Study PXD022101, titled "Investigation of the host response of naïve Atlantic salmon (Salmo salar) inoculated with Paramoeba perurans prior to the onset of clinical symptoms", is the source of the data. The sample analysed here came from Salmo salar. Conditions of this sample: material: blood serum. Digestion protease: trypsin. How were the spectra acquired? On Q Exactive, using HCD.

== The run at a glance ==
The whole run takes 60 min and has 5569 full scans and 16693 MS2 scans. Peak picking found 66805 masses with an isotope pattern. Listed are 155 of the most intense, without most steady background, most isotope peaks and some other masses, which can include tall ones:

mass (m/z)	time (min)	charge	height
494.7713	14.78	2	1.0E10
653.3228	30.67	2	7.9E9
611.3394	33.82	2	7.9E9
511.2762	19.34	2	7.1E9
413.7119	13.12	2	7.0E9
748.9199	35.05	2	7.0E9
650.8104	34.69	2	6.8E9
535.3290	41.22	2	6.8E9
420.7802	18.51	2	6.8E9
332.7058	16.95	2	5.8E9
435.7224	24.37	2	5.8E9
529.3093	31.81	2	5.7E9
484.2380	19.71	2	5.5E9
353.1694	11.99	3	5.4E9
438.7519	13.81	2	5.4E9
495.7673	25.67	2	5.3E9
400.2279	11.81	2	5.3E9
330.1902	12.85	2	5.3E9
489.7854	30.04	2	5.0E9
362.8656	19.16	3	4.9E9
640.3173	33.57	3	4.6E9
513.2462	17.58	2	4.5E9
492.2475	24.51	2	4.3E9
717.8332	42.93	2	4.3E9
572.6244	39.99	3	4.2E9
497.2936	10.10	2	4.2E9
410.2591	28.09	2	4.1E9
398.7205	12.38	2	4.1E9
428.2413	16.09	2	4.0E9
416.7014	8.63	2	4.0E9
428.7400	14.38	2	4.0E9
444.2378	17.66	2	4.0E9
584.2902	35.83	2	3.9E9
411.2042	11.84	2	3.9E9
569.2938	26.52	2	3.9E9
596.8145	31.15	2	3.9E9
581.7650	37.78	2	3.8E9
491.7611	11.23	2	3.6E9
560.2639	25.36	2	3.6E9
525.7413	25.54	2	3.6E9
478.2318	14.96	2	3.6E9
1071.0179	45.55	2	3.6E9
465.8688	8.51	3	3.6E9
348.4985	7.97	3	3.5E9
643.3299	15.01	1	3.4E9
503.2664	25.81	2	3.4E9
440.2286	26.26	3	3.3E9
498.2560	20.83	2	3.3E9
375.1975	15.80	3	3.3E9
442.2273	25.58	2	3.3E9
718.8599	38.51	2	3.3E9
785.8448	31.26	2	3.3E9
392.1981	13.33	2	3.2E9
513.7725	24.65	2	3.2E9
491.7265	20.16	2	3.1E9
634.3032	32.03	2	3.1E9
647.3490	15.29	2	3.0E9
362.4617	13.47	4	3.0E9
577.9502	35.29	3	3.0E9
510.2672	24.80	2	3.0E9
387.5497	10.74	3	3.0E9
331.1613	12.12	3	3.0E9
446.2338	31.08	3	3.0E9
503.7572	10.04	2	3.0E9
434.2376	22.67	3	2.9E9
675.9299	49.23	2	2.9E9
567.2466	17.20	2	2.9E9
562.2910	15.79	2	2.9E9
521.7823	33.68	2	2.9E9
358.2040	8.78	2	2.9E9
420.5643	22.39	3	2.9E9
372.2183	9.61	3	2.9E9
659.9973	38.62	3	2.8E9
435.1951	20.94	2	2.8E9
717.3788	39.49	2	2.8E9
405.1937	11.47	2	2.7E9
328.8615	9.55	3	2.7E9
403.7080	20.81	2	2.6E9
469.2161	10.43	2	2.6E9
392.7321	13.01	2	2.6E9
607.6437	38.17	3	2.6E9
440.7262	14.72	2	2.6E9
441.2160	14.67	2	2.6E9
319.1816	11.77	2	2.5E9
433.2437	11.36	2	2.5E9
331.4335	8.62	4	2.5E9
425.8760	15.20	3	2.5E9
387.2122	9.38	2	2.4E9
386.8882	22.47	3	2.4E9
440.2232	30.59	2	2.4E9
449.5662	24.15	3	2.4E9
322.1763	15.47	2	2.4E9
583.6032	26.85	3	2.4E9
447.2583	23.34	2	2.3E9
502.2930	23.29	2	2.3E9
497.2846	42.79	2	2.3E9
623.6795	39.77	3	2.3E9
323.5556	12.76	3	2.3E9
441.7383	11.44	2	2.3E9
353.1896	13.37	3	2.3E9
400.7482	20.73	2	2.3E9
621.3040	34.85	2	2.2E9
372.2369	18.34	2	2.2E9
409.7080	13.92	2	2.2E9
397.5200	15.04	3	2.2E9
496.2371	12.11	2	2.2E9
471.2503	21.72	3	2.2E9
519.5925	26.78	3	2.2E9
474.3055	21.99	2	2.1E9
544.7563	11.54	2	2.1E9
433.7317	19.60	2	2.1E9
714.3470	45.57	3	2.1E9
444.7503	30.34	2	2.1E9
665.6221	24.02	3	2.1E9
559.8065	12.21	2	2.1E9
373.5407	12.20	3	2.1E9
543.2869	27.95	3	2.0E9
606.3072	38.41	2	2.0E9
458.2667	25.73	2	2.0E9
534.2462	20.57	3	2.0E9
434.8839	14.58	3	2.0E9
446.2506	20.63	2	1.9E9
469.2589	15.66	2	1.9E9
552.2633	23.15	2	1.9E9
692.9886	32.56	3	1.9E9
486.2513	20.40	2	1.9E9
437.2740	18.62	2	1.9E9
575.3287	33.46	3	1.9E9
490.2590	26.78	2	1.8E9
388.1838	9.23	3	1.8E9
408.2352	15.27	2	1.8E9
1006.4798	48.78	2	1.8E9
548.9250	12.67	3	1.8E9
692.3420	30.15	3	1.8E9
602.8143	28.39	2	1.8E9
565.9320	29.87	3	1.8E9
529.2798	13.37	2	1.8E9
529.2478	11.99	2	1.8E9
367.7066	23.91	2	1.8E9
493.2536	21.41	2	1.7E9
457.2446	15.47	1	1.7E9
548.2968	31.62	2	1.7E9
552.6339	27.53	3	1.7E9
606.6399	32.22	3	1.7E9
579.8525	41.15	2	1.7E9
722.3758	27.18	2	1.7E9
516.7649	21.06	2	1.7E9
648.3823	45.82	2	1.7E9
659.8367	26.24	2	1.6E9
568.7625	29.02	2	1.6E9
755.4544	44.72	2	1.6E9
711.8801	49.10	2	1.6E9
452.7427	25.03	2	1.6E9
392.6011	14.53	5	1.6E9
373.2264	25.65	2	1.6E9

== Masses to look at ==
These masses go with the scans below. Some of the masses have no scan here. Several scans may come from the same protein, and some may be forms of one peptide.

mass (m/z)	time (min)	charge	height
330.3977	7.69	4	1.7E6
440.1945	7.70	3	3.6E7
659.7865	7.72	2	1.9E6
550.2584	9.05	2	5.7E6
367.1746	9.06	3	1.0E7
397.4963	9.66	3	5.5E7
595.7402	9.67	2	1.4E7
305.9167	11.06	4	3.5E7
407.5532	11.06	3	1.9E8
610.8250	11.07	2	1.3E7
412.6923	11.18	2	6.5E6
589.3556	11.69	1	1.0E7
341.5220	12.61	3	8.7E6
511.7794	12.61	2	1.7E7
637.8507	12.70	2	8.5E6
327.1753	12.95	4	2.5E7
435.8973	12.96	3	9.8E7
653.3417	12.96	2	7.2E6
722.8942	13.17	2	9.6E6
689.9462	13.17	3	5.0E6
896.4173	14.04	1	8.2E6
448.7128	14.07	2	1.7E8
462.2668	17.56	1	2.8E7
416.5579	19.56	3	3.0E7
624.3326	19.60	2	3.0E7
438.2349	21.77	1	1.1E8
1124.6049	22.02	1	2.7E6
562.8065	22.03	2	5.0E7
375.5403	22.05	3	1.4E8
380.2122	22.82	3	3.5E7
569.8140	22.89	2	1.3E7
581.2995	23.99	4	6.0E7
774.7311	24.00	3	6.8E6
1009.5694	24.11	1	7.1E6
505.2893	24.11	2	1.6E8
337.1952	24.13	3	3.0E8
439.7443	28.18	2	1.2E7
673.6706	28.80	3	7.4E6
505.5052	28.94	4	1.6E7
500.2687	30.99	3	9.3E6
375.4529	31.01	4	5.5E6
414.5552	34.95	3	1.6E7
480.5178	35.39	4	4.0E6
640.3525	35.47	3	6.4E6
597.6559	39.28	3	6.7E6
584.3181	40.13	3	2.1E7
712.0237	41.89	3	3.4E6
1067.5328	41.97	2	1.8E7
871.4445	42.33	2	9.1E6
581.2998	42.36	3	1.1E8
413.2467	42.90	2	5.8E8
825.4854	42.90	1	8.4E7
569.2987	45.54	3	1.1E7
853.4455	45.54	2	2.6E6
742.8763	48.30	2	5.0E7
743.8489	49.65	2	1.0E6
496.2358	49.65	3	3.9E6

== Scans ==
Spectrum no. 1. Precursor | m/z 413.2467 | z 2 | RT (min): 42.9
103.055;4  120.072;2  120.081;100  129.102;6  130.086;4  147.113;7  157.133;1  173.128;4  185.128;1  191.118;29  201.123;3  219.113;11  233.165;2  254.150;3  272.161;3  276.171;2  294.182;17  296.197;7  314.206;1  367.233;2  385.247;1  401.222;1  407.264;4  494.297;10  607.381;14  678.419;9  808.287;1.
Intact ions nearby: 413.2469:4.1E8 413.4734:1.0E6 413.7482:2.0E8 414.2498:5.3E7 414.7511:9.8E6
Peptide: FALSLFK [0.99]
Source protein: Antithrombin-III (antithrombin, Q9PTA8)
Interpreted peaks:
y1: 147.113
y2: 294.182
y3: 407.264
y4: 494.297
y5: 607.381
y6: 678.419
b2: 219.113
y1-18: 129.102
y1-17: 130.086
y2-18: 276.171
b4-18: 401.222
a2: 191.118
internal-AL-28: 157.133
internal-LS-28: 173.128
internal-AL: 185.128
internal-LS: 201.123
internal-ALS-18: 254.150
internal-ALS: 272.161
internal-LSL-18: 296.197
internal-LSL: 314.206
internal-ALSL: 385.247
imm. F: 120.081

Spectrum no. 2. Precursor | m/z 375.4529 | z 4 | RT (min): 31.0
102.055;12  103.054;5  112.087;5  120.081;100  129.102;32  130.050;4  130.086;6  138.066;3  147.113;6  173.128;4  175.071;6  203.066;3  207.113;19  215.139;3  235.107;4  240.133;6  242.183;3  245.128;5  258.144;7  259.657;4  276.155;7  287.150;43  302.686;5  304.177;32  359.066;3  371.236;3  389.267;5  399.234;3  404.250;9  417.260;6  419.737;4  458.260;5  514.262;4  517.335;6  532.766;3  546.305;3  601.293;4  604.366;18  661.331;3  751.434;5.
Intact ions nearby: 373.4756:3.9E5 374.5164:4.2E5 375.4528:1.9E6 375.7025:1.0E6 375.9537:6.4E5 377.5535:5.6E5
Peptide: FRIEDSFSLKEK [0.99]
Source protein: Antithrombin-III (antithrombin, Q9PTA8)
Interpreted peaks:
y1: 147.113
y2: 276.155
y3: 404.250
y4: 517.335
y5: 604.366
y5^2+: 302.686
y6: 751.434
y7^2+: 419.737
b2: 304.177
b3: 417.260
b4: 546.305
b5: 661.331
y1-18: 129.102
y1-17: 130.086
y2-18: 258.144
y9-18^2+: 532.766
b2-17: 287.150
a3: 389.267
internal-DS-28: 175.071
internal-DS: 203.066
internal-SF-28: 207.113
internal-SF: 235.107
internal-RIE: 399.234
internal-SLKE: 458.260
internal-RIED: 514.262
imm. E: 102.055
imm. R-17: 112.087
imm. F: 120.081

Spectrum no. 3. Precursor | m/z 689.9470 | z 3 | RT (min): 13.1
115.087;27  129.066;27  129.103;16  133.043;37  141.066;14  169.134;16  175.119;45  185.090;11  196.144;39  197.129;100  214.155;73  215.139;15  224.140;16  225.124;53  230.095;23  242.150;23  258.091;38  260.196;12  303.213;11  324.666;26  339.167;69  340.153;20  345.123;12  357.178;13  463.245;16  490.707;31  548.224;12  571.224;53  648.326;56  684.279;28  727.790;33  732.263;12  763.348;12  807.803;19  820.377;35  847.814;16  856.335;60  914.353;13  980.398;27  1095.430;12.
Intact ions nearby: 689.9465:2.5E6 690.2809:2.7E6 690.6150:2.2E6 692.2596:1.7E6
Peptide: QLDPC(cam)SGNTDC(cam)GN(deam)GQC(cam)KR [0.99]
Source protein: EGF-like domain-containing protein (LOC106606371, A0A1S3S0Q1)
Interpreted peaks:
y1: 175.119
y2: 303.213
y3: 463.245
y5: 648.326
y5^2+: 324.666
y6: 763.348
y7: 820.377
y8: 980.398
y8^2+: 490.707
y9: 1095.430
y9^2+: 548.224
y12^2+: 684.279
y13^2+: 727.790
y14^2+: 807.803
y15^2+: 856.335
y15^3+: 571.224
b2: 242.150
b3: 357.178
y15-17^2+: 847.814
b2-18: 224.140
b2-17: 225.124
b3-18: 339.167
b3-17: 340.153
a2: 214.155
internal-PC(cam)-28: 230.095
internal-PC(cam): 258.091
internal-PC(cam)S: 345.123
imm. C(cam): 133.043

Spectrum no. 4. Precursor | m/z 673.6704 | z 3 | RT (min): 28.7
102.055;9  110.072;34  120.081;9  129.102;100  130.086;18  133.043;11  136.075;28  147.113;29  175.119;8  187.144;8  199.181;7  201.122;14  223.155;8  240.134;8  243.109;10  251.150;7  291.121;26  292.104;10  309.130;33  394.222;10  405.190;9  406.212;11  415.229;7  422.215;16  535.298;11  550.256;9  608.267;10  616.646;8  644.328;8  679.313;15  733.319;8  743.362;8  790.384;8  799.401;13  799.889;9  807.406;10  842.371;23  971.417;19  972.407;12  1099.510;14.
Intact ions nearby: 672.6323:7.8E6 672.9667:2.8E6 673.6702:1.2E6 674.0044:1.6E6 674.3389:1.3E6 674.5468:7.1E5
Peptide: GNHLIGNTIKEYASDC(cam)VK [0.99]
Source protein: EGF-like domain-containing protein (LOC106606371, A0A1S3S0Q1)
Interpreted peaks:
y1: 147.113
y3: 406.212
y5: 608.267
y6: 679.313
y7: 842.371
y8: 971.417
y9: 1099.510
y9^2+: 550.256
y14^2+: 799.401
y16^3+: 616.646
b3: 309.130
b4: 422.215
b5: 535.298
b8: 807.406
y1-18: 129.102
y1-17: 130.086
b3-18: 291.121
b3-17: 292.104
b4-17: 405.190
b8-17: 790.384
a4: 394.222
internal-HL-28: 223.155
internal-HL: 251.150
imm. E: 102.055
imm. H: 110.072
imm. C(cam): 133.043
imm. Y: 136.075

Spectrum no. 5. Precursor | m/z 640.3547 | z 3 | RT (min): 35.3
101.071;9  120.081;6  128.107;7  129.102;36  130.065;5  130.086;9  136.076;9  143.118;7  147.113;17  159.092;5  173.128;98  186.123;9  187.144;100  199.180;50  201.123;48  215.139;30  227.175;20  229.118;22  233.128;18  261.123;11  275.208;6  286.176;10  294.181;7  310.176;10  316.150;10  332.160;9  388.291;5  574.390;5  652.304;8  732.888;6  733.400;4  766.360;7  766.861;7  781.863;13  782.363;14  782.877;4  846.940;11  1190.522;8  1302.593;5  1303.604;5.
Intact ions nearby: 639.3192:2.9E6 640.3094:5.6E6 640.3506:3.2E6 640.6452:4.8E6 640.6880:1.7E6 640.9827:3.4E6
Peptide: IIVEGKDTSDWTSVLKK [0.90]
Source protein: EGF-like domain-containing protein (LOC106606371, A0A1S3S0Q1)
Interpreted peaks:
y1: 147.113
y2: 275.208
y3: 388.291
y5: 574.390
y13^2+: 732.888
y15^2+: 846.940
b2: 227.175
y1-18: 129.102
y1-17: 130.086
a2: 199.180
imm. W: 159.092

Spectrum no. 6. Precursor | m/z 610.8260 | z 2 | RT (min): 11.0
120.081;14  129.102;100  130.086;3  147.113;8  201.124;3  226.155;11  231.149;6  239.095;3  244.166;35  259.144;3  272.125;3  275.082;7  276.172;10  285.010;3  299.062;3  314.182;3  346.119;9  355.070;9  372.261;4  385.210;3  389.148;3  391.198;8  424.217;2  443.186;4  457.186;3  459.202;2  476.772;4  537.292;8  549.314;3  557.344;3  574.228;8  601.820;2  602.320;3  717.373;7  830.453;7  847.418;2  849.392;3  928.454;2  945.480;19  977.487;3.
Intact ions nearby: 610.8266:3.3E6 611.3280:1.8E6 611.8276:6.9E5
Peptide: FKDIC(cam)NAKPK [0.99]
Source protein: Antithrombin-III (antithrombin, Q9PTA8)
Interpreted peaks:
y1: 147.113
y2: 244.166
y3: 372.261
y5: 557.344
y6: 717.373
y7: 830.453
y8: 945.480
y9^2+: 537.292
b2: 276.172
b3: 391.198
b7: 849.392
b8: 977.487
y1-18: 129.102
y1-17: 130.086
y2-18: 226.155
y8-17: 928.454
b2-17: 259.144
parent-18^2+: 601.820
internal-C(cam)N: 275.082
internal-NAK: 314.182
internal-C(cam)NA: 346.119
internal-DIC(cam): 389.148
internal-IC(cam)NA: 459.202
imm. F: 120.081
parent-18^2+ M+1: 602.320

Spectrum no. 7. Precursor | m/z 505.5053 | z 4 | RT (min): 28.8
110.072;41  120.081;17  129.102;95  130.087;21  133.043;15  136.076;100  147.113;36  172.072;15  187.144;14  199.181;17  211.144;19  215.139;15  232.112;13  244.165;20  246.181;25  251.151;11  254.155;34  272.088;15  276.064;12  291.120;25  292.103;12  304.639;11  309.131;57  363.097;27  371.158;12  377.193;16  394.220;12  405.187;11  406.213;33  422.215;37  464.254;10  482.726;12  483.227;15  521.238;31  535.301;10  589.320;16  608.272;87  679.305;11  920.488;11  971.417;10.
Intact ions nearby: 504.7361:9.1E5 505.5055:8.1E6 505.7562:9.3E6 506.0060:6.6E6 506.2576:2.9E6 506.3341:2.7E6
The same neutral mass as scan 4, in a different charge state and at about the same time. Recurring here: that scan's b3, b4, b5, y1, y3, y5, y6 and y8.
Peptide: GNHLIGNTIKEYASDC(cam)VK [0.99]
Source protein: EGF-like domain-containing protein (LOC106606371, A0A1S3S0Q1)
Interpreted peaks:
y1: 147.113
y2: 246.181
y3: 406.213
y4: 521.238
y5: 608.272
y5^2+: 304.639
y6: 679.305
y8: 971.417
b2: 172.072
b3: 309.131
b4: 422.215
b5: 535.301
b9: 920.488
b11^2+: 589.320
y1-18: 129.102
y1-17: 130.087
b3-18: 291.120
b3-17: 292.103
b4-17: 405.187
a4: 394.220
internal-TI-28: 187.144
internal-TI: 215.139
internal-HL: 251.151
internal-DC(cam): 276.064
internal-SDC(cam): 363.097
imm. H: 110.072
imm. C(cam): 133.043
imm. Y: 136.076

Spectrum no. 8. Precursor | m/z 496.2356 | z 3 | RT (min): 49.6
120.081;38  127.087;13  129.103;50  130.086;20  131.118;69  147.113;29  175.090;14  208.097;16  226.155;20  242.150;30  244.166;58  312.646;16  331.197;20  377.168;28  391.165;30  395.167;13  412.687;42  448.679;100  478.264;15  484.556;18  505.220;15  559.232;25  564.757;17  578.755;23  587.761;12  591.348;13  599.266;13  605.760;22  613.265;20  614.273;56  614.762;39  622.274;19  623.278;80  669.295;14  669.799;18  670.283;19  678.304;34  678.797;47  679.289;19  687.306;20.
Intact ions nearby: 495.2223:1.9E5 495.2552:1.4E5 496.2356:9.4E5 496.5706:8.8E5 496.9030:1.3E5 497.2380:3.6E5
Peptide: LQAMGLEDLFSPK + a calcium ion in place of two protons (+37.947 Da) (site open) [0.90]
Source protein: Antithrombin-III (antithrombin, Q9PTA8)
Interpreted peaks:
y1: 147.113
y2: 244.166
y3: 331.197
y4: 478.264
y5: 591.348
y10^2+: 587.761
y11^2+: 623.278
y12^2+: 687.306
b2: 242.150
y1-18: 129.103
y1-17: 130.086
y2-18: 226.155
y10-18^2+: 578.755
y11-18^2+: 614.273
y11-17^2+: 614.762
y12-18^2+: 678.304
y12-17^2+: 678.797
imm. F: 120.081

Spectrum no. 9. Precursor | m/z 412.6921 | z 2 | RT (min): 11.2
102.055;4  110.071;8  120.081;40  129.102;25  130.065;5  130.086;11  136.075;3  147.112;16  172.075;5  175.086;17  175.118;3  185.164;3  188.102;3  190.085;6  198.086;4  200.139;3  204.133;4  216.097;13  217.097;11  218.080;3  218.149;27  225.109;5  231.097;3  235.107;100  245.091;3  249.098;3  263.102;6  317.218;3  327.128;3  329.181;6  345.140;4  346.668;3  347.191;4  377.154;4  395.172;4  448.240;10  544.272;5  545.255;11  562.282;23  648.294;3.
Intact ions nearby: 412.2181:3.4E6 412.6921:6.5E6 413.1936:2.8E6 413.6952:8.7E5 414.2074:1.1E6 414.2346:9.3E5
Peptide: DFNTEAK [0.95]
Source protein: EGF-like domain-containing protein (LOC106606371, A0A1S3S0Q1)
Interpreted peaks:
y1: 147.112
y2: 218.149
y3: 347.191
y4: 448.240
y5: 562.282
b2: 263.102
y1-18: 129.102
y1-17: 130.086
y2-18: 200.139
y3-18: 329.181
y5-18: 544.272
y5-17: 545.255
y6-17^2+: 346.668
b2-18: 245.091
a2: 235.107
internal-NT-28: 188.102
internal-NT-18: 198.086
internal-NT: 216.097
internal-TE: 231.097
internal-NTE-18: 327.128
internal-NTE: 345.140
imm. E: 102.055
imm. F: 120.081

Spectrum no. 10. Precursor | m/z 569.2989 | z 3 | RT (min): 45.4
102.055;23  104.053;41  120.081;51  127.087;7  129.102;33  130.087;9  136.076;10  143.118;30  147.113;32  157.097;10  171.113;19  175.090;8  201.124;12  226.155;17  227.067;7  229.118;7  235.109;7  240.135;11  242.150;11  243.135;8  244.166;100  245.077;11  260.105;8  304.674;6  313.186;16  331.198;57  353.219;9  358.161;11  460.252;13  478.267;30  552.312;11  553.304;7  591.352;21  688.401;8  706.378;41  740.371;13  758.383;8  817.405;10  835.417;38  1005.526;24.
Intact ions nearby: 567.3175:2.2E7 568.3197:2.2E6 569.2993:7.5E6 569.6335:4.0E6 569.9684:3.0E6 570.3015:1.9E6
Compared with scan 8, this peptide measures about 219.19 Da heavier. Recurring here: that scan's y1, y2, y3, y4 and y5.
Peptide: EKLQAMGLEDLFSPK [0.99]
Source protein: Antithrombin-III (antithrombin, Q9PTA8)
Interpreted peaks:
y1: 147.113
y2: 244.166
y3: 331.198
y4: 478.267
y5: 591.352
y6: 706.378
y7: 835.417
y9: 1005.526
b7: 758.383
y1-18: 129.102
y1-17: 130.087
y2-18: 226.155
y3-18: 313.186
y3-18^2+: 157.097
y4-18: 460.252
y7-18: 817.405
b2-18: 240.135
b3-18: 353.219
b5-18: 552.312
b5-17: 553.304
b7-18: 740.371
a1: 102.055
internal-GL-28: 143.118
internal-GL: 171.113
internal-DL-28: 201.124
internal-ED-18: 227.067
internal-DL: 229.118
internal-FS: 235.109
internal-LQ: 242.150
internal-LE: 243.135
internal-ED: 245.077
internal-AMG: 260.105
internal-LED: 358.161
imm. M: 104.053
imm. F: 120.081

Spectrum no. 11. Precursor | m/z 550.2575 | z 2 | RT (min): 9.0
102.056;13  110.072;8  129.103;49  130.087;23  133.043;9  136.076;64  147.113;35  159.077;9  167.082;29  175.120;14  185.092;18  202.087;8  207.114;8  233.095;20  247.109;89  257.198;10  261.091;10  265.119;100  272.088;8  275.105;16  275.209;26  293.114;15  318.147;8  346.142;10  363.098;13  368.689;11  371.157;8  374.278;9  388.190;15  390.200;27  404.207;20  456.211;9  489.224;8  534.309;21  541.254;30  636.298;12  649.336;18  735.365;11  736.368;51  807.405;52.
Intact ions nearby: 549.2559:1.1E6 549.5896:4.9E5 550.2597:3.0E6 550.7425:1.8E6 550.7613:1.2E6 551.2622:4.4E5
Peptide: EYASDC(cam)VKK [0.99]
Source protein: EGF-like domain-containing protein (LOC106606371, A0A1S3S0Q1)
Interpreted peaks:
y1: 147.113
y2: 275.209
y3: 374.278
y4: 534.309
y5: 649.336
y6: 736.368
y6^2+: 368.689
y7: 807.405
y7^2+: 404.207
b2: 293.114
y1-18: 129.103
y1-17: 130.087
y2-18: 257.198
b2-18: 275.105
b3-18: 346.142
a1: 102.056
a2: 265.119
parent-18^2+: 541.254
internal-AS: 159.077
internal-SDC(cam): 363.098
imm. C(cam): 133.043
imm. Y: 136.076

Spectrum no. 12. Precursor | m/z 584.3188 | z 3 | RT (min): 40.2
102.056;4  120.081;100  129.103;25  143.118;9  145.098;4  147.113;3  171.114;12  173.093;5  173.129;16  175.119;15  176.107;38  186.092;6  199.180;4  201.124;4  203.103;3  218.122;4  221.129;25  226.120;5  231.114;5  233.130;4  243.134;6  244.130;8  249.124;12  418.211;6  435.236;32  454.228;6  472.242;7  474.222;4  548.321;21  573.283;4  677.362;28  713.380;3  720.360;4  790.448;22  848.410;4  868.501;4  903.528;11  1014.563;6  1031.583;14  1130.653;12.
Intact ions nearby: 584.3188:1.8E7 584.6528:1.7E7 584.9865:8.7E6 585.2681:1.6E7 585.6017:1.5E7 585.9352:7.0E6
Peptide: FTEDKVQLLELPYR [0.99]
Source protein: a variant or close relative of Antithrombin-III (antithrombin, Q9PTA8)
Interpreted peaks:
y1: 175.119
y3: 435.236
y3^2+: 218.122
y4: 548.321
y5: 677.362
y6: 790.448
y7: 903.528
y8: 1031.583
y9: 1130.653
b2: 249.124
b6: 720.360
b7: 848.410
y3-17: 418.211
y8-17: 1014.563
b2-18: 231.114
a2: 221.129
internal-LE: 243.134
internal-DK: 244.130
internal-EDKV: 472.242
internal-TEDK: 474.222
imm. E: 102.056
imm. F: 120.081

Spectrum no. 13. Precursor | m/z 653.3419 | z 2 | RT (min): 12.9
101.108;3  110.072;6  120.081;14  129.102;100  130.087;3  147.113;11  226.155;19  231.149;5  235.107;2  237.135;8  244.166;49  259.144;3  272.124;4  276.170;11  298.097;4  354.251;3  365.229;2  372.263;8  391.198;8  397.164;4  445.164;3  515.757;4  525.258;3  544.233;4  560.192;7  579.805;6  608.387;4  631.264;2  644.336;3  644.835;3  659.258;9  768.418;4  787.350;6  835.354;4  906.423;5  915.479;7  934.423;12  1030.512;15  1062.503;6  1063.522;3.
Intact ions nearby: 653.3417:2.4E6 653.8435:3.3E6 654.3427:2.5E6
Peptide: FKDFC(cam)HVKPK [0.99]
Source protein: a variant or close relative of Antithrombin-III (antithrombin, Q9PTA8)
Interpreted peaks:
y1: 147.113
y2: 244.166
y3: 372.263
y5: 608.387
y6: 768.418
y7: 915.479
y8: 1030.512
y8^2+: 515.757
y9^2+: 579.805
b2: 276.170
b3: 391.198
b6: 835.354
b7: 934.423
y1-18: 129.102
y1-17: 130.087
y2-18: 226.155
y3-18: 354.251
b2-17: 259.144
a7: 906.423
parent-18^2+: 644.336
parent-17^2+: 644.835
internal-HV: 237.135
internal-C(cam)H: 298.097
internal-HVK: 365.229
internal-C(cam)HV: 397.164
internal-FC(cam)H: 445.164
internal-C(cam)HVK: 525.258
internal-FC(cam)HV: 544.233
internal-DFC(cam)H: 560.192
imm. K: 101.108
imm. H: 110.072
imm. F: 120.081

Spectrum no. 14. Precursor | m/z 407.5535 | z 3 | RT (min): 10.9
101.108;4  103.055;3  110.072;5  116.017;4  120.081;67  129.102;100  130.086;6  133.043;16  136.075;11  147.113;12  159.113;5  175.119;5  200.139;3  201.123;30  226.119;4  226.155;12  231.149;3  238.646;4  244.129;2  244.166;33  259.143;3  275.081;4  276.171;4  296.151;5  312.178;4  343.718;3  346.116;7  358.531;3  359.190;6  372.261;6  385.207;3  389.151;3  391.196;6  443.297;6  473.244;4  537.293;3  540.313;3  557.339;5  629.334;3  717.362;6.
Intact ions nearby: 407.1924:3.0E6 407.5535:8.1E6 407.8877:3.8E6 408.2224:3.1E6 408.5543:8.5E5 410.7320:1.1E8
Same neutral mass as scan 6, in a different charge state and at about the same time. The peaks in common include that scan's b2, b3, y1, y2, y3, y5, y6 and y9^2+.
Peptide: FKDIC(cam)NAKPK [0.99]
Source protein: Antithrombin-III (antithrombin, Q9PTA8)
Interpreted peaks:
y1: 147.113
y2: 244.166
y3: 372.261
y4: 443.297
y5: 557.339
y6: 717.362
y6^2+: 359.190
y8^2+: 473.244
y9^2+: 537.293
y9^3+: 358.531
b2: 276.171
b3: 391.196
y1-18: 129.102
y1-17: 130.086
y2-18: 226.155
y5-17: 540.313
b2-17: 259.143
b4-17^2+: 244.129
internal-AK: 200.139
internal-C(cam)N: 275.081
internal-C(cam)NA: 346.116
internal-DIC(cam): 389.151
imm. K: 101.108
imm. F: 120.081
imm. C(cam): 133.043

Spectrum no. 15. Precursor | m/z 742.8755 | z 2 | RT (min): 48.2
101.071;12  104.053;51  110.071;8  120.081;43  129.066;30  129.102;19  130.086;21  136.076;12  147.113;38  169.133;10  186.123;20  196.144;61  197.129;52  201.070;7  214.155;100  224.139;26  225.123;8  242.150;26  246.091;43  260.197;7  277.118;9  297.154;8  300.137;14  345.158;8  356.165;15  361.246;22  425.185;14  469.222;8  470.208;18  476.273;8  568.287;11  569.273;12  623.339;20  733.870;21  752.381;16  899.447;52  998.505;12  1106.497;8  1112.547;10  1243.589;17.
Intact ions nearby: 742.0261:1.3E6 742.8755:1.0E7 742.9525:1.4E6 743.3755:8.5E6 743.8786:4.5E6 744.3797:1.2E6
Peptide: QIMNVFEFDTIK [0.99]
Source protein: Antithrombin-III (antithrombin, Q9PTA8)
Interpreted peaks:
y1: 147.113
y2: 260.197
y3: 361.246
y4: 476.273
y5: 623.339
y6: 752.381
y7: 899.447
y8: 998.505
y9: 1112.547
y10: 1243.589
b2: 242.150
y1-18: 129.102
y1-17: 130.086
b2-18: 224.139
b2-17: 225.123
b3-17: 356.165
b4-18: 469.222
b4-17: 470.208
b5-18: 568.287
b5-17: 569.273
b9-18: 1106.497
a1: 101.071
a2: 214.155
parent-18^2+: 733.870
internal-MN: 246.091
internal-FE: 277.118
internal-MNV: 345.158
imm. M: 104.053
imm. F: 120.081

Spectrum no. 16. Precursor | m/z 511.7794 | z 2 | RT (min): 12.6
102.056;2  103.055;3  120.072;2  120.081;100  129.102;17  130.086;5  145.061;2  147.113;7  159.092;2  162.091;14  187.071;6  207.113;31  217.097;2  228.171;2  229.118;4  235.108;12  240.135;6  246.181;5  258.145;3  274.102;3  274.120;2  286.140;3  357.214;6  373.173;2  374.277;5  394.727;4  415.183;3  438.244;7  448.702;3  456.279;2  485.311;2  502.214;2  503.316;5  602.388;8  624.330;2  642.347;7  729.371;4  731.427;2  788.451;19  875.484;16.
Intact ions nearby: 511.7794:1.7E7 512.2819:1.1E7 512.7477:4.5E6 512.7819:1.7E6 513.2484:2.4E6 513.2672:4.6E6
Peptide: FSGEVEKVK [0.99]
Source protein: EGF-like domain-containing protein (LOC106606371, A0A1S3S0Q1)
Interpreted peaks:
y1: 147.113
y2: 246.181
y3: 374.277
y4: 503.316
y5: 602.388
y6: 731.427
y7: 788.451
y7^2+: 394.727
y8: 875.484
y8^2+: 438.244
b2: 235.108
y1-18: 129.102
y1-17: 130.086
y2-18: 228.171
y4-18: 485.311
y6-18^2+: 357.214
b2-18: 217.097
b3-18: 274.120
a2: 207.113
internal-SG: 145.061
internal-GE: 187.071
internal-EV: 229.118
internal-EK-18: 240.135
internal-EK: 258.145
internal-SGE: 274.102
internal-GEV: 286.140
internal-SGEV: 373.173
internal-GEVE: 415.183
internal-VEKV: 456.279
imm. E: 102.056
imm. F: 120.081

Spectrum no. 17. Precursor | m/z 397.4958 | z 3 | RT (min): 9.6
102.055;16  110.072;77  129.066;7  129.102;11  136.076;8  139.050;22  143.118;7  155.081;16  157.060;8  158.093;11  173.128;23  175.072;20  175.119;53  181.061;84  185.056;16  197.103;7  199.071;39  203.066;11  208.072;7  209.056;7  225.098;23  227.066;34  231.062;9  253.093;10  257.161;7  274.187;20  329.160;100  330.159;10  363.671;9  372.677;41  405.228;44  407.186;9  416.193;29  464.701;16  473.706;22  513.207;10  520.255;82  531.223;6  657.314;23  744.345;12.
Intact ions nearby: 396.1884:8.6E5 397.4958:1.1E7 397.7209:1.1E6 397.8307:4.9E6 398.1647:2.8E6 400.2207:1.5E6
Peptide: EDDSSHDMVR [0.99]
Source protein: EGF-like domain-containing protein (LOC106606371, A0A1S3S0Q1)
Interpreted peaks:
y1: 175.119
y2: 274.187
y3: 405.228
y4: 520.255
y5: 657.314
y5^2+: 329.160
y6: 744.345
y6^2+: 372.677
y7^2+: 416.193
y8^2+: 473.706
y9^2+: 531.223
y1-17: 158.093
y2-17: 257.161
y6-18^2+: 363.671
y7-18^2+: 407.186
y8-18^2+: 464.701
b2-18: 227.066
a1: 102.055
internal-SS-18: 157.060
internal-SS: 175.072
internal-DS-18: 185.056
internal-SH-28: 197.103
internal-DS: 203.066
internal-SH: 225.098
internal-DD: 231.062
internal-HD: 253.093
imm. H: 110.072

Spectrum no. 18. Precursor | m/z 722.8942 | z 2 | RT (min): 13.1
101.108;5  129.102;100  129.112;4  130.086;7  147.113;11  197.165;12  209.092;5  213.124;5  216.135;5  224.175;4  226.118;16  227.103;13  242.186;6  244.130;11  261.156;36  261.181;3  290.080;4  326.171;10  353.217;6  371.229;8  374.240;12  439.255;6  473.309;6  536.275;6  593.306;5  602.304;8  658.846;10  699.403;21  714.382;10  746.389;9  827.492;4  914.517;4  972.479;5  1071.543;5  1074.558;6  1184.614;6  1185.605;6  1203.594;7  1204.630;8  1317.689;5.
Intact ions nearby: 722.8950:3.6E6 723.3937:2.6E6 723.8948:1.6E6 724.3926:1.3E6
Peptide: KIEC(cam)SKPEVLNK [0.99]
Source protein: EGF-like domain-containing protein (LOC106606371, A0A1S3S0Q1)
Interpreted peaks:
y1: 147.113
y2: 261.156
y3: 374.240
y4: 473.309
y6: 699.403
y7: 827.492
y8: 914.517
y9: 1074.558
y10: 1203.594
y10^2+: 602.304
y11^2+: 658.846
b2: 242.186
b3: 371.229
b6: 746.389
b8: 972.479
b9: 1071.543
b9^2+: 536.275
b10: 1184.614
y1-18: 129.102
y1-17: 130.086
y2-17: 244.130
y10-18: 1185.605
y10-18^2+: 593.306
b2-18: 224.175
b3-18: 353.217
a1: 101.108
parent-17^2+: 714.382
internal-PE-18: 209.092
internal-SK: 216.135
internal-PE: 227.103
internal-EC(cam): 290.080
internal-PEV: 326.171
internal-PEVL: 439.255

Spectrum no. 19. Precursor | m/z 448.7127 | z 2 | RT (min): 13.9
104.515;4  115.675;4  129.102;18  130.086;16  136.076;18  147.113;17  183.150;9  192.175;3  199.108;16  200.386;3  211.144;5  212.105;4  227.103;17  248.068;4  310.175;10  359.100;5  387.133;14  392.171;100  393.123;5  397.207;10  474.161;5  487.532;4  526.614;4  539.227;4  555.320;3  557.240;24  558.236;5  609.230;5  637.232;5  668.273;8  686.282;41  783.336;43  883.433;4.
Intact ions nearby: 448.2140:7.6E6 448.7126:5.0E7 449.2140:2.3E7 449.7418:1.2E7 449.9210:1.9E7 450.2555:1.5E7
Peptide: LPEC(cam)SYK [0.99]
Source protein: EGF-like domain-containing protein (LOC106606371, A0A1S3S0Q1)
Interpreted peaks:
y1: 147.113
y2: 310.175
y3: 397.207
y4: 557.240
y5: 686.282
y6: 783.336
y6^2+: 392.171
b2: 211.144
y1-18: 129.102
y1-17: 130.086
y4-18: 539.227
y5-18: 668.273
a2: 183.150
internal-PE-28: 199.108
internal-PE: 227.103
internal-C(cam)S: 248.068
internal-PEC(cam): 387.133
internal-PEC(cam)SY: 637.232
imm. Y: 136.076

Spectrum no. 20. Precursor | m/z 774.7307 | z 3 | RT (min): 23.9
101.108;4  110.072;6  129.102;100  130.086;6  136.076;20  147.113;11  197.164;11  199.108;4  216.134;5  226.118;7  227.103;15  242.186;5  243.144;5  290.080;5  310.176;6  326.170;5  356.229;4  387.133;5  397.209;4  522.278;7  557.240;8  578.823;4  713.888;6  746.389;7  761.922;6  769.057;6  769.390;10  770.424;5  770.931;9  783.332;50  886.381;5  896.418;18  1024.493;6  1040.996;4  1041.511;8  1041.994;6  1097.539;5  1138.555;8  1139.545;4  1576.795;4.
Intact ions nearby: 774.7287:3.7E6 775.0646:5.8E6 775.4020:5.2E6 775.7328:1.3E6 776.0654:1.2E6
Relative to scan 18, the neutral mass is about 877.40 Da heavier. Recurring here: scan 18's b2, b6 and y1. Moved by the same mass, divided by the ion's charge: that scan's y2 to 1138.555 (y9 here), y6 to 1576.795 (y13 here), y10^2+ to 1040.996 (y17^2+ here), y11^2+ to 1097.539 (y18^2+ here).
Peptide: KIEC(cam)SKPEVLNKLPEC(cam)SYK [0.99]
Source protein: EGF-like domain-containing protein (LOC106606371, A0A1S3S0Q1)
Interpreted peaks:
y1: 147.113
y2: 310.176
y3: 397.209
y3^2+: 199.108
y4: 557.240
y6: 783.332
y7: 896.418
y9: 1138.555
y13: 1576.795
y17^2+: 1040.996
y18^2+: 1097.539
b2: 242.186
b6: 746.389
b12^2+: 713.888
b13^2+: 770.424
y1-18: 129.102
y1-17: 130.086
b13-17^2+: 761.922
a1: 101.108
parent-17^3+: 769.057
internal-SK: 216.134
internal-PE: 227.103
internal-NK: 243.144
internal-EC(cam): 290.080
internal-PEV: 326.170
internal-LNK: 356.229
internal-PEC(cam): 387.133
imm. Y: 136.076
parent-17^3+ M+1: 769.390
b13^2+ M+1: 770.931

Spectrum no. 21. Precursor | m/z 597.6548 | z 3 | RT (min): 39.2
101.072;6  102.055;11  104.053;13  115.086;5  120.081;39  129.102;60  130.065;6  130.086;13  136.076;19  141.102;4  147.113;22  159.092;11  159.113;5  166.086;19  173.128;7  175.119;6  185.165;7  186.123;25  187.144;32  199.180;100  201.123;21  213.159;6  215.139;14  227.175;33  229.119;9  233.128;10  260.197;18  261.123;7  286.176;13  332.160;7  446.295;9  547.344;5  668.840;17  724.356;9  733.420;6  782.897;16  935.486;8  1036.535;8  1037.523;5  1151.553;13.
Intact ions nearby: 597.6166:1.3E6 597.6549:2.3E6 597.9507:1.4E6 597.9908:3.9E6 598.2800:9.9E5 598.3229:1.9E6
Against scan 5, this peptide measures about 128.10 Da lighter. The peaks in common include scan 5's b2 and y1. Moved by the same mass, divided by the ion's charge: scan 5's y3 to 260.197 (y2 here), y5 to 446.295 (y4 here), y13^2+ to 668.840 (y12^2+ here), y15^2+ to 782.897 (y14^2+ here).
Peptide: IIVEGKDTSDWTSVLK [0.99]
Source protein: EGF-like domain-containing protein (LOC106606371, A0A1S3S0Q1)
Interpreted peaks:
y1: 147.113
y2: 260.197
y4: 446.295
y5: 547.344
y6: 733.420
y8: 935.486
y9: 1036.535
y10: 1151.553
y12^2+: 668.840
y14^2+: 782.897
b2: 227.175
y1-18: 129.102
y1-17: 130.086
y4-17^2+: 215.139
y13-18^2+: 724.356
a2: 199.180
internal-IV-28: 185.165
internal-GK: 186.123
internal-VE-28: 201.123
internal-IV: 213.159
internal-VE: 229.119
imm. E: 102.055
imm. W: 159.092

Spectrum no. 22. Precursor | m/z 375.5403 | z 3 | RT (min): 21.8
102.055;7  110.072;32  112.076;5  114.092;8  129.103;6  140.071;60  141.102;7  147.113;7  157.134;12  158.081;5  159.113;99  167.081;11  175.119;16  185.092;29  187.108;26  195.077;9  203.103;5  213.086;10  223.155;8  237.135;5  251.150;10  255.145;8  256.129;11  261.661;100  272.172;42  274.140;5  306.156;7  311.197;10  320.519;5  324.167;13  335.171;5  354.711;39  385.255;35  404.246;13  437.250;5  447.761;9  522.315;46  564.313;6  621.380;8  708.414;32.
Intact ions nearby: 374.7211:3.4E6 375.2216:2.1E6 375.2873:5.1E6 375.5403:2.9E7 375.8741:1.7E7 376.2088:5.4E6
Peptide: ETSVSVHLPR [0.99]
Source protein: Antithrombin-III (antithrombin, Q9PTA8)
Interpreted peaks:
y1: 175.119
y2: 272.172
y3: 385.255
y4: 522.315
y4^2+: 261.661
y5: 621.380
y5^2+: 311.197
y6: 708.414
y6^2+: 354.711
y7^2+: 404.246
y8^2+: 447.761
y2-17: 255.145
b2-18: 213.086
a1: 102.055
a2: 203.103
internal-SV-28: 159.113
internal-SV: 187.108
internal-HL-28: 223.155
internal-VH: 237.135
internal-HL: 251.150
internal-SVS-18: 256.129
internal-SVS: 274.140
internal-SVH-18: 306.156
internal-SVH: 324.167
internal-SVHL: 437.250
imm. H: 110.072

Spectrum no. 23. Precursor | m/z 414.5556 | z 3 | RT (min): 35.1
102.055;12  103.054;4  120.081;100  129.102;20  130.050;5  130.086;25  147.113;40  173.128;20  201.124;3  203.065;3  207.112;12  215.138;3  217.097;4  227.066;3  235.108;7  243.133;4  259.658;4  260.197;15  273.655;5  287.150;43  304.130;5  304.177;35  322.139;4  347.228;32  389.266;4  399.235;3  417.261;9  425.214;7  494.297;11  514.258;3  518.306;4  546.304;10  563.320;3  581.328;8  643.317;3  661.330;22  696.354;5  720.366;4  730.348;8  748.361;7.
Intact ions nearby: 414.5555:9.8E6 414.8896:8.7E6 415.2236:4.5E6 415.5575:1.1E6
Relative to scan 2, this peptide measures about 257.14 Da lighter. Recurring here: that scan's b2, b3, b4, b5 and y1. Shifted by that mass: scan 2's y4 to 260.197 (y2 here), y5 to 347.228 (y3 here), y6 to 494.297 (y4 here).
Peptide: FRIEDSFSLK [0.99]
Source protein: Antithrombin-III (antithrombin, Q9PTA8)
Interpreted peaks:
y1: 147.113
y2: 260.197
y3: 347.228
y4: 494.297
y5: 581.328
y6: 696.354
b2: 304.177
b3: 417.261
b4: 546.304
b4^2+: 273.655
b5: 661.330
b6: 748.361
y1-18: 129.102
y1-17: 130.086
y5-18: 563.320
b2-17: 287.150
b5-18: 643.317
b6-18: 730.348
a3: 389.266
a4: 518.306
a6: 720.366
internal-SL-28: 173.128
internal-SL: 201.124
internal-DS: 203.065
internal-SF-28: 207.112
internal-IE-28: 215.138
internal-SF-18: 217.097
internal-SF: 235.108
internal-IE: 243.133
internal-SFS-18: 304.130
internal-SFS: 322.139
internal-RIE: 399.235
internal-RIED: 514.258
imm. E: 102.055
imm. F: 120.081

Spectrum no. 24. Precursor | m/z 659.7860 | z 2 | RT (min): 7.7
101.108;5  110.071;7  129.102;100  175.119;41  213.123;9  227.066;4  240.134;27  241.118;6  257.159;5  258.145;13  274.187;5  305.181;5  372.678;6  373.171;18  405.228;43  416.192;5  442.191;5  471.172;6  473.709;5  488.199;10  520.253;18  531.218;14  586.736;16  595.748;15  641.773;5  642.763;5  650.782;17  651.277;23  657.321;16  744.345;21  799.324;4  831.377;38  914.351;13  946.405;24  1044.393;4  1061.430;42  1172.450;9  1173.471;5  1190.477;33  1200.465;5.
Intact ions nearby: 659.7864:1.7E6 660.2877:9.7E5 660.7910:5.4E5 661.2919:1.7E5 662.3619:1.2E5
Relative to scan 17, this peptide measures about 128.09 Da heavier. Shared peaks include scan 17's y3, y4, y5, y6, y6^2+, y7^2+, y8^2+ and y9^2+.
Peptide: KEDDSSHDMVR [0.99]
Source protein: EGF-like domain-containing protein (LOC106606371, A0A1S3S0Q1)
Interpreted peaks:
y1: 175.119
y2: 274.187
y3: 405.228
y4: 520.253
y5: 657.321
y6: 744.345
y6^2+: 372.678
y7: 831.377
y7^2+: 416.192
y8: 946.405
y8^2+: 473.709
y9: 1061.430
y9^2+: 531.218
y10: 1190.477
y10^2+: 595.748
b2: 258.145
b3: 373.171
b4: 488.199
b7: 799.324
b8: 914.351
y2-17: 257.159
y9-17: 1044.393
y10-18: 1172.450
y10-18^2+: 586.736
b2-18: 240.134
b2-17: 241.118
b4-17: 471.172
a1: 101.108
parent-18^2+: 650.782
parent-17^2+: 651.277
imm. H: 110.071

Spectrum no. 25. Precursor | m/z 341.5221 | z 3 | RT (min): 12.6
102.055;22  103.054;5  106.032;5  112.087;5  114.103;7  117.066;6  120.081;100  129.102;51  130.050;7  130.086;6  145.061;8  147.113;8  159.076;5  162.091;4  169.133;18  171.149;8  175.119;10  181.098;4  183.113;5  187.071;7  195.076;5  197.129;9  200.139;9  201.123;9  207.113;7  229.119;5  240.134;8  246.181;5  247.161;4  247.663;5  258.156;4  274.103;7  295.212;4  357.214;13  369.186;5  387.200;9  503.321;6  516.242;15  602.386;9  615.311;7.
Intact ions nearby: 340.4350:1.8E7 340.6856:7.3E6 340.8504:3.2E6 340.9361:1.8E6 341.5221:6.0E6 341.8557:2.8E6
Same neutral mass as scan 16, in a different charge state and at about the same time. Shared peaks include scan 16's y1, y2, y4 and y5.
Peptide: FSGEVEKVK [0.98]
Source protein: EGF-like domain-containing protein (LOC106606371, A0A1S3S0Q1)
Interpreted peaks:
y1: 147.113
y2: 246.181
y4: 503.321
y5: 602.386
y1-18: 129.102
y1-17: 130.086
y6-18^2+: 357.214
a2: 207.113
internal-SGE: 274.103
imm. E: 102.055
imm. F: 120.081

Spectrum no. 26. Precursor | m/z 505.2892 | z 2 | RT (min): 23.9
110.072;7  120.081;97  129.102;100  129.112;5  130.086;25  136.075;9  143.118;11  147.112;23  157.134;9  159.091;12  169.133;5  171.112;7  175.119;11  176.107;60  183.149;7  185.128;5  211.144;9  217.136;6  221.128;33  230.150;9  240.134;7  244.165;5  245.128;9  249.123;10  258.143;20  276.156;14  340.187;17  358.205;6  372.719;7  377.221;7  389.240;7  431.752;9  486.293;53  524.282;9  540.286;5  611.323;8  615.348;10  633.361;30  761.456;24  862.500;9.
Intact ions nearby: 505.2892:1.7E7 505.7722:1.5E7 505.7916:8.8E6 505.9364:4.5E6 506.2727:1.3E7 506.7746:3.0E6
Peptide: FTKFPLEK [0.99]
Source protein: EGF-like domain-containing protein (LOC106606371, A0A1S3S0Q1)
Interpreted peaks:
y1: 147.112
y2: 276.156
y3: 389.240
y4: 486.293
y5: 633.361
y6: 761.456
y7: 862.500
y7^2+: 431.752
b2: 249.123
b3: 377.221
b4: 524.282
y1-18: 129.102
y1-17: 130.086
y2-18: 258.143
y5-18: 615.348
y6-17^2+: 372.719
a2: 221.128
internal-PL-28: 183.149
internal-PL: 211.144
internal-FP-28: 217.136
internal-TK: 230.150
internal-FP: 245.128
internal-PLE: 340.187
imm. F: 120.081

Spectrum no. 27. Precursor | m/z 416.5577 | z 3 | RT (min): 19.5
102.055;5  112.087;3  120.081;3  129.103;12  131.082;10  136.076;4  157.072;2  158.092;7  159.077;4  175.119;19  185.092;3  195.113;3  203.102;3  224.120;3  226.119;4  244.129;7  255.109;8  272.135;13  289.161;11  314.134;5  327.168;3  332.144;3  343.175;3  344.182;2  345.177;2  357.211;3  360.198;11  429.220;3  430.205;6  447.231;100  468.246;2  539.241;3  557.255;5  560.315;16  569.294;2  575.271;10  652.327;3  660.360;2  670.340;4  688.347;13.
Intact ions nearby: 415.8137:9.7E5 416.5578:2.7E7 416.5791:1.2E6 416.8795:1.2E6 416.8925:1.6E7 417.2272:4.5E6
Peptide: DKTTELISANR [0.98]
Source protein: Antithrombin-III (antithrombin, Q9PTA8)
Interpreted peaks:
y1: 175.119
y2: 289.161
y3: 360.198
y4: 447.231
y4^2+: 224.120
y5: 560.315
b2: 244.129
b3: 345.177
b5: 575.271
b6: 688.347
y1-17: 158.092
y2-17: 272.135
y3-17: 343.175
y4-18: 429.220
y4-17: 430.205
b2-18: 226.119
b3-18: 327.168
b5-18: 557.255
b6-18: 670.340
a6: 660.360
internal-SA-28: 131.082
internal-SA: 159.077
internal-TT-18: 185.092
internal-TT: 203.102
internal-TTE-18: 314.134
internal-TTE: 332.144
internal-TEL: 344.182
imm. E: 102.055
imm. R-17: 112.087

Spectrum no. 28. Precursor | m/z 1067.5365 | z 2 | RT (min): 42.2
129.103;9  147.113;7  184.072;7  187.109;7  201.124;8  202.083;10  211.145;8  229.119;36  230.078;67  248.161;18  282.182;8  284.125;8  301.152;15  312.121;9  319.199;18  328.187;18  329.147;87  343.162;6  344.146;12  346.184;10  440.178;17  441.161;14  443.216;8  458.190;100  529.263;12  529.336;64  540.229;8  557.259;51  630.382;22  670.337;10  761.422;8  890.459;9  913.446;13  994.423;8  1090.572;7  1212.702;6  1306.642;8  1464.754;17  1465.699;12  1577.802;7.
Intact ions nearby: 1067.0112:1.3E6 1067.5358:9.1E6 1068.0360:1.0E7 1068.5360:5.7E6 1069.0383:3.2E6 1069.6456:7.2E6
Peptide: NDVEVIGTSESLEMTPLATK [0.99]
Source protein: EGF-like domain-containing protein (LOC106606371, A0A1S3S0Q1)
Interpreted peaks:
y1: 147.113
y2: 248.161
y3: 319.199
y5: 529.336
y6: 630.382
y7: 761.422
y8: 890.459
y10: 1090.572
y12: 1306.642
y15: 1577.802
b2: 230.078
b3: 329.147
b4: 458.190
b5: 557.259
b6: 670.337
y1-18: 129.103
b3-17: 312.121
b4-18: 440.178
b4-17: 441.161
b5-17: 540.229
a2: 202.083
a3: 301.152
a5: 529.263
internal-SL: 201.124
internal-PL: 211.145
internal-VE: 229.119
internal-PLA: 282.182
internal-VEV: 328.187
internal-DVE: 344.146
internal-DVEV: 443.216

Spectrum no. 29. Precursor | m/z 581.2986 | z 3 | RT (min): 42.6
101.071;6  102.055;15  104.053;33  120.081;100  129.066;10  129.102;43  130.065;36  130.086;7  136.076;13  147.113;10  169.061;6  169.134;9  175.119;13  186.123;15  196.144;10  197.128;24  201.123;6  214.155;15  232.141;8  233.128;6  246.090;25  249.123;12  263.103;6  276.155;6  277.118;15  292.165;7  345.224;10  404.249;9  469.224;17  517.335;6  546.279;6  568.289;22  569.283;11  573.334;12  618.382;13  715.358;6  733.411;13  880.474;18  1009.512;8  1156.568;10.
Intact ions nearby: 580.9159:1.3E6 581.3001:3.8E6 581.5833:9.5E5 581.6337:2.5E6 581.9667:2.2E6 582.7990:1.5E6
Relative to scan 15, the neutral mass is about 257.14 Da heavier. The peaks in common include scan 15's y1. Moved by the same mass: that scan's y2 to 517.335 (y4 here), y3 to 618.382 (y5 here), y4 to 733.411 (y6 here), y5 to 880.474 (y7 here), y6 to 1009.512 (y8 here).
Peptide: QIMNVFEFDTIKEK [0.99]
Source protein: Antithrombin-III (antithrombin, Q9PTA8)
Interpreted peaks:
y1: 147.113
y2: 276.155
y3: 404.249
y4: 517.335
y5: 618.382
y6: 733.411
y7: 880.474
y8: 1009.512
y1-18: 129.102
y1-17: 130.086
b4-18: 469.224
b5-18: 568.289
b5-17: 569.283
b6-18: 715.358
a1: 101.071
a2: 214.155
internal-MN: 246.090
internal-FE-28: 249.123
internal-FD: 263.103
internal-FE: 277.118
imm. E: 102.055
imm. M: 104.053
imm. F: 120.081

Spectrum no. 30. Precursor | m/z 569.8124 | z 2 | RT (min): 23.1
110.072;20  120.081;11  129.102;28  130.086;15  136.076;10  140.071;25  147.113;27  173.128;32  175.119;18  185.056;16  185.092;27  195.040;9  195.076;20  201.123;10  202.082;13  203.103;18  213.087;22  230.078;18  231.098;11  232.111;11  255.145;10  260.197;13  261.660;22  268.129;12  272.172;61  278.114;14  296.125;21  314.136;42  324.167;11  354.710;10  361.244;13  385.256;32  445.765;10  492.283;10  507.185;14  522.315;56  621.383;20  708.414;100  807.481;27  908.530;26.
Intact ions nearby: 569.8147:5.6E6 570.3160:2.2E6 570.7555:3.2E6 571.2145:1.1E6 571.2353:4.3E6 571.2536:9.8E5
Peptide: ETTVSVHLPR [0.99]
Source protein: a variant or close relative of Antithrombin-III (antithrombin, Q9PTA8)
Interpreted peaks:
y1: 175.119
y2: 272.172
y3: 385.256
y4: 522.315
y5: 621.383
y6: 708.414
y6^2+: 354.710
y7: 807.481
y8: 908.530
b2: 231.098
y2-17: 255.145
y8-18^2+: 445.765
b2-18: 213.087
b3-18: 314.136
a2: 203.103
internal-TV-28: 173.128
internal-TV: 201.123
internal-SVH: 324.167
imm. H: 110.072

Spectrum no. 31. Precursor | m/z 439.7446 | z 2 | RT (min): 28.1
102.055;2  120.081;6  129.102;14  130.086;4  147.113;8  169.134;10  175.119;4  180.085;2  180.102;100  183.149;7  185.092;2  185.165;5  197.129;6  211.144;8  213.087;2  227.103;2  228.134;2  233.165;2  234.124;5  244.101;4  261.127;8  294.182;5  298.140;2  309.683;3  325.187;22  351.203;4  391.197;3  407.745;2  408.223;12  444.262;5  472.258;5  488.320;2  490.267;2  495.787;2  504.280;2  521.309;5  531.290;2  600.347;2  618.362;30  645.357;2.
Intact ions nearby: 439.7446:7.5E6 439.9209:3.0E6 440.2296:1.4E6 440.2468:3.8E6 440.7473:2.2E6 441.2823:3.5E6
Peptide: LM(ox)PLNFK [0.99]
Source protein: Antithrombin-III (antithrombin, Q9PTA8)
Interpreted peaks:
y1: 147.113
y2: 294.182
y3: 408.223
y4: 521.309
y5: 618.362
y5^2+: 309.683
b2: 261.127
y1-18: 129.102
y1-17: 130.086
y3-17: 391.197
y4-17: 504.280
b2-64: 197.129
parent-64^2+: 407.745
internal-PLN: 325.187
internal-PLNF: 472.258
imm. F: 120.081

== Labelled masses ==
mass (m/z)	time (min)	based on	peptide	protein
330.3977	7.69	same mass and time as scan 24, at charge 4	KEDDSSHDMVR	EGF-like domain-containing protein (A0A1S3S0Q1)
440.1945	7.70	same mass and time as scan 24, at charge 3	KEDDSSHDMVR	EGF-like domain-containing protein (A0A1S3S0Q1)
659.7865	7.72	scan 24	KEDDSSHDMVR	EGF-like domain-containing protein (A0A1S3S0Q1)
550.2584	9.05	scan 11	EYASDC(cam)VKK	EGF-like domain-containing protein (A0A1S3S0Q1)
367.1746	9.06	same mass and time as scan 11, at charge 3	EYASDC(cam)VKK	EGF-like domain-containing protein (A0A1S3S0Q1)
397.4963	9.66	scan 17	EDDSSHDMVR	EGF-like domain-containing protein (A0A1S3S0Q1)
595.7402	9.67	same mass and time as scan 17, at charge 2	EDDSSHDMVR	EGF-like domain-containing protein (A0A1S3S0Q1)
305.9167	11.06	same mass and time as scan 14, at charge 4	FKDIC(cam)NAKPK	antithrombin
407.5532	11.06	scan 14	FKDIC(cam)NAKPK	antithrombin
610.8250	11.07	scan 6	FKDIC(cam)NAKPK	antithrombin
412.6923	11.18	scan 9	DFNTEAK	EGF-like domain-containing protein (A0A1S3S0Q1)
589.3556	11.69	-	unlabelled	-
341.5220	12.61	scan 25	FSGEVEKVK	EGF-like domain-containing protein (A0A1S3S0Q1)
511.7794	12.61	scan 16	FSGEVEKVK	EGF-like domain-containing protein (A0A1S3S0Q1)
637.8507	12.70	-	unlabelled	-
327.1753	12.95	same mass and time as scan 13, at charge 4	FKDFC(cam)HVKPK	a variant or close relative of antithrombin
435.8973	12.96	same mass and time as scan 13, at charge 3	FKDFC(cam)HVKPK	a variant or close relative of antithrombin
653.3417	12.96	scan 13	FKDFC(cam)HVKPK	a variant or close relative of antithrombin
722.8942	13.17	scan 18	KIEC(cam)SKPEVLNK	EGF-like domain-containing protein (A0A1S3S0Q1)
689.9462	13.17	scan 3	QLDPC(cam)SGNTDC(cam)GN(deam)GQC(cam)KR	EGF-like domain-containing protein (A0A1S3S0Q1)
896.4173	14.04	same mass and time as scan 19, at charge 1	LPEC(cam)SYK	EGF-like domain-containing protein (A0A1S3S0Q1)
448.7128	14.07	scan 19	LPEC(cam)SYK	EGF-like domain-containing protein (A0A1S3S0Q1)
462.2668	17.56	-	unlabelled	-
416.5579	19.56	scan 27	DKTTELISANR	antithrombin
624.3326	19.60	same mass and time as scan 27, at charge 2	DKTTELISANR	antithrombin
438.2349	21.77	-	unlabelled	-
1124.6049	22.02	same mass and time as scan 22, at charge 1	ETSVSVHLPR	antithrombin
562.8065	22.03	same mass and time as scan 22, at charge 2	ETSVSVHLPR	antithrombin
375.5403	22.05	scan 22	ETSVSVHLPR	antithrombin
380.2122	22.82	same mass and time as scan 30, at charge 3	ETTVSVHLPR	a variant or close relative of antithrombin
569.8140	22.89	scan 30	ETTVSVHLPR	a variant or close relative of antithrombin
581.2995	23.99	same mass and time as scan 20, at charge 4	KIEC(cam)SKPEVLNKLPEC(cam)SYK	EGF-like domain-containing protein (A0A1S3S0Q1)
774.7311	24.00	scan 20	KIEC(cam)SKPEVLNKLPEC(cam)SYK	EGF-like domain-containing protein (A0A1S3S0Q1)
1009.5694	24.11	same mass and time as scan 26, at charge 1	FTKFPLEK	EGF-like domain-containing protein (A0A1S3S0Q1)
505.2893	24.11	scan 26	FTKFPLEK	EGF-like domain-containing protein (A0A1S3S0Q1)
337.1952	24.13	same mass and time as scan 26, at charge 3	FTKFPLEK	EGF-like domain-containing protein (A0A1S3S0Q1)
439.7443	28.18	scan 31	LM(ox)PLNFK	antithrombin
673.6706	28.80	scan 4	GNHLIGNTIKEYASDC(cam)VK	EGF-like domain-containing protein (A0A1S3S0Q1)
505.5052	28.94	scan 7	GNHLIGNTIKEYASDC(cam)VK	EGF-like domain-containing protein (A0A1S3S0Q1)
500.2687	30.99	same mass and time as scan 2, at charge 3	FRIEDSFSLKEK	antithrombin
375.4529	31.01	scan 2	FRIEDSFSLKEK	antithrombin
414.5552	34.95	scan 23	FRIEDSFSLK	antithrombin
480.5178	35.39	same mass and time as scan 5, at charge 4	IIVEGKDTSDWTSVLKK	EGF-like domain-containing protein (A0A1S3S0Q1)
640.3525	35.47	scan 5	IIVEGKDTSDWTSVLKK	EGF-like domain-containing protein (A0A1S3S0Q1)
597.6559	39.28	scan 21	IIVEGKDTSDWTSVLK	EGF-like domain-containing protein (A0A1S3S0Q1)
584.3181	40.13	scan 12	FTEDKVQLLELPYR	a variant or close relative of antithrombin
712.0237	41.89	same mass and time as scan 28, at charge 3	NDVEVIGTSESLEMTPLATK	EGF-like domain-containing protein (A0A1S3S0Q1)
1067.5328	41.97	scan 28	NDVEVIGTSESLEMTPLATK	EGF-like domain-containing protein (A0A1S3S0Q1)
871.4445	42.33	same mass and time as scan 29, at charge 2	QIMNVFEFDTIKEK	antithrombin
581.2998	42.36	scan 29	QIMNVFEFDTIKEK	antithrombin
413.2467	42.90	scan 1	FALSLFK	antithrombin
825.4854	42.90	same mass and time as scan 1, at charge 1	FALSLFK	antithrombin
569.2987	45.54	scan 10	EKLQAMGLEDLFSPK	antithrombin
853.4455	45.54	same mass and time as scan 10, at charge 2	EKLQAMGLEDLFSPK	antithrombin
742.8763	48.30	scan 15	QIMNVFEFDTIK	antithrombin
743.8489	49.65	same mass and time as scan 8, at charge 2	LQAMGLEDLFSPK with a calcium ion in place of two protons (+37.947 Da); the site is not settled	antithrombin
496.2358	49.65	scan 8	LQAMGLEDLFSPK and a calcium ion in place of two protons (+37.947 Da), position not fixed by the fragments	antithrombin

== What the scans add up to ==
- Scans 1, 2, 6, 8, 10, 12, 13, 14, 15, 22, 23, 27, 29, 30 and 31: 14 peptides of Antithrombin-III (antithrombin, Q9PTA8) or of its close relatives.
- Scans 3, 4, 5, 7, 9, 11, 16, 17, 18, 19, 20, 21, 24, 25, 26 and 28: 14 peptides of EGF-like domain-containing protein (LOC106606371, A0A1S3S0Q1). These scans cover residues 49-65, 212-220, 245-251, 283-302, 323-341, 352-388 and 445-462 of its 512 residues.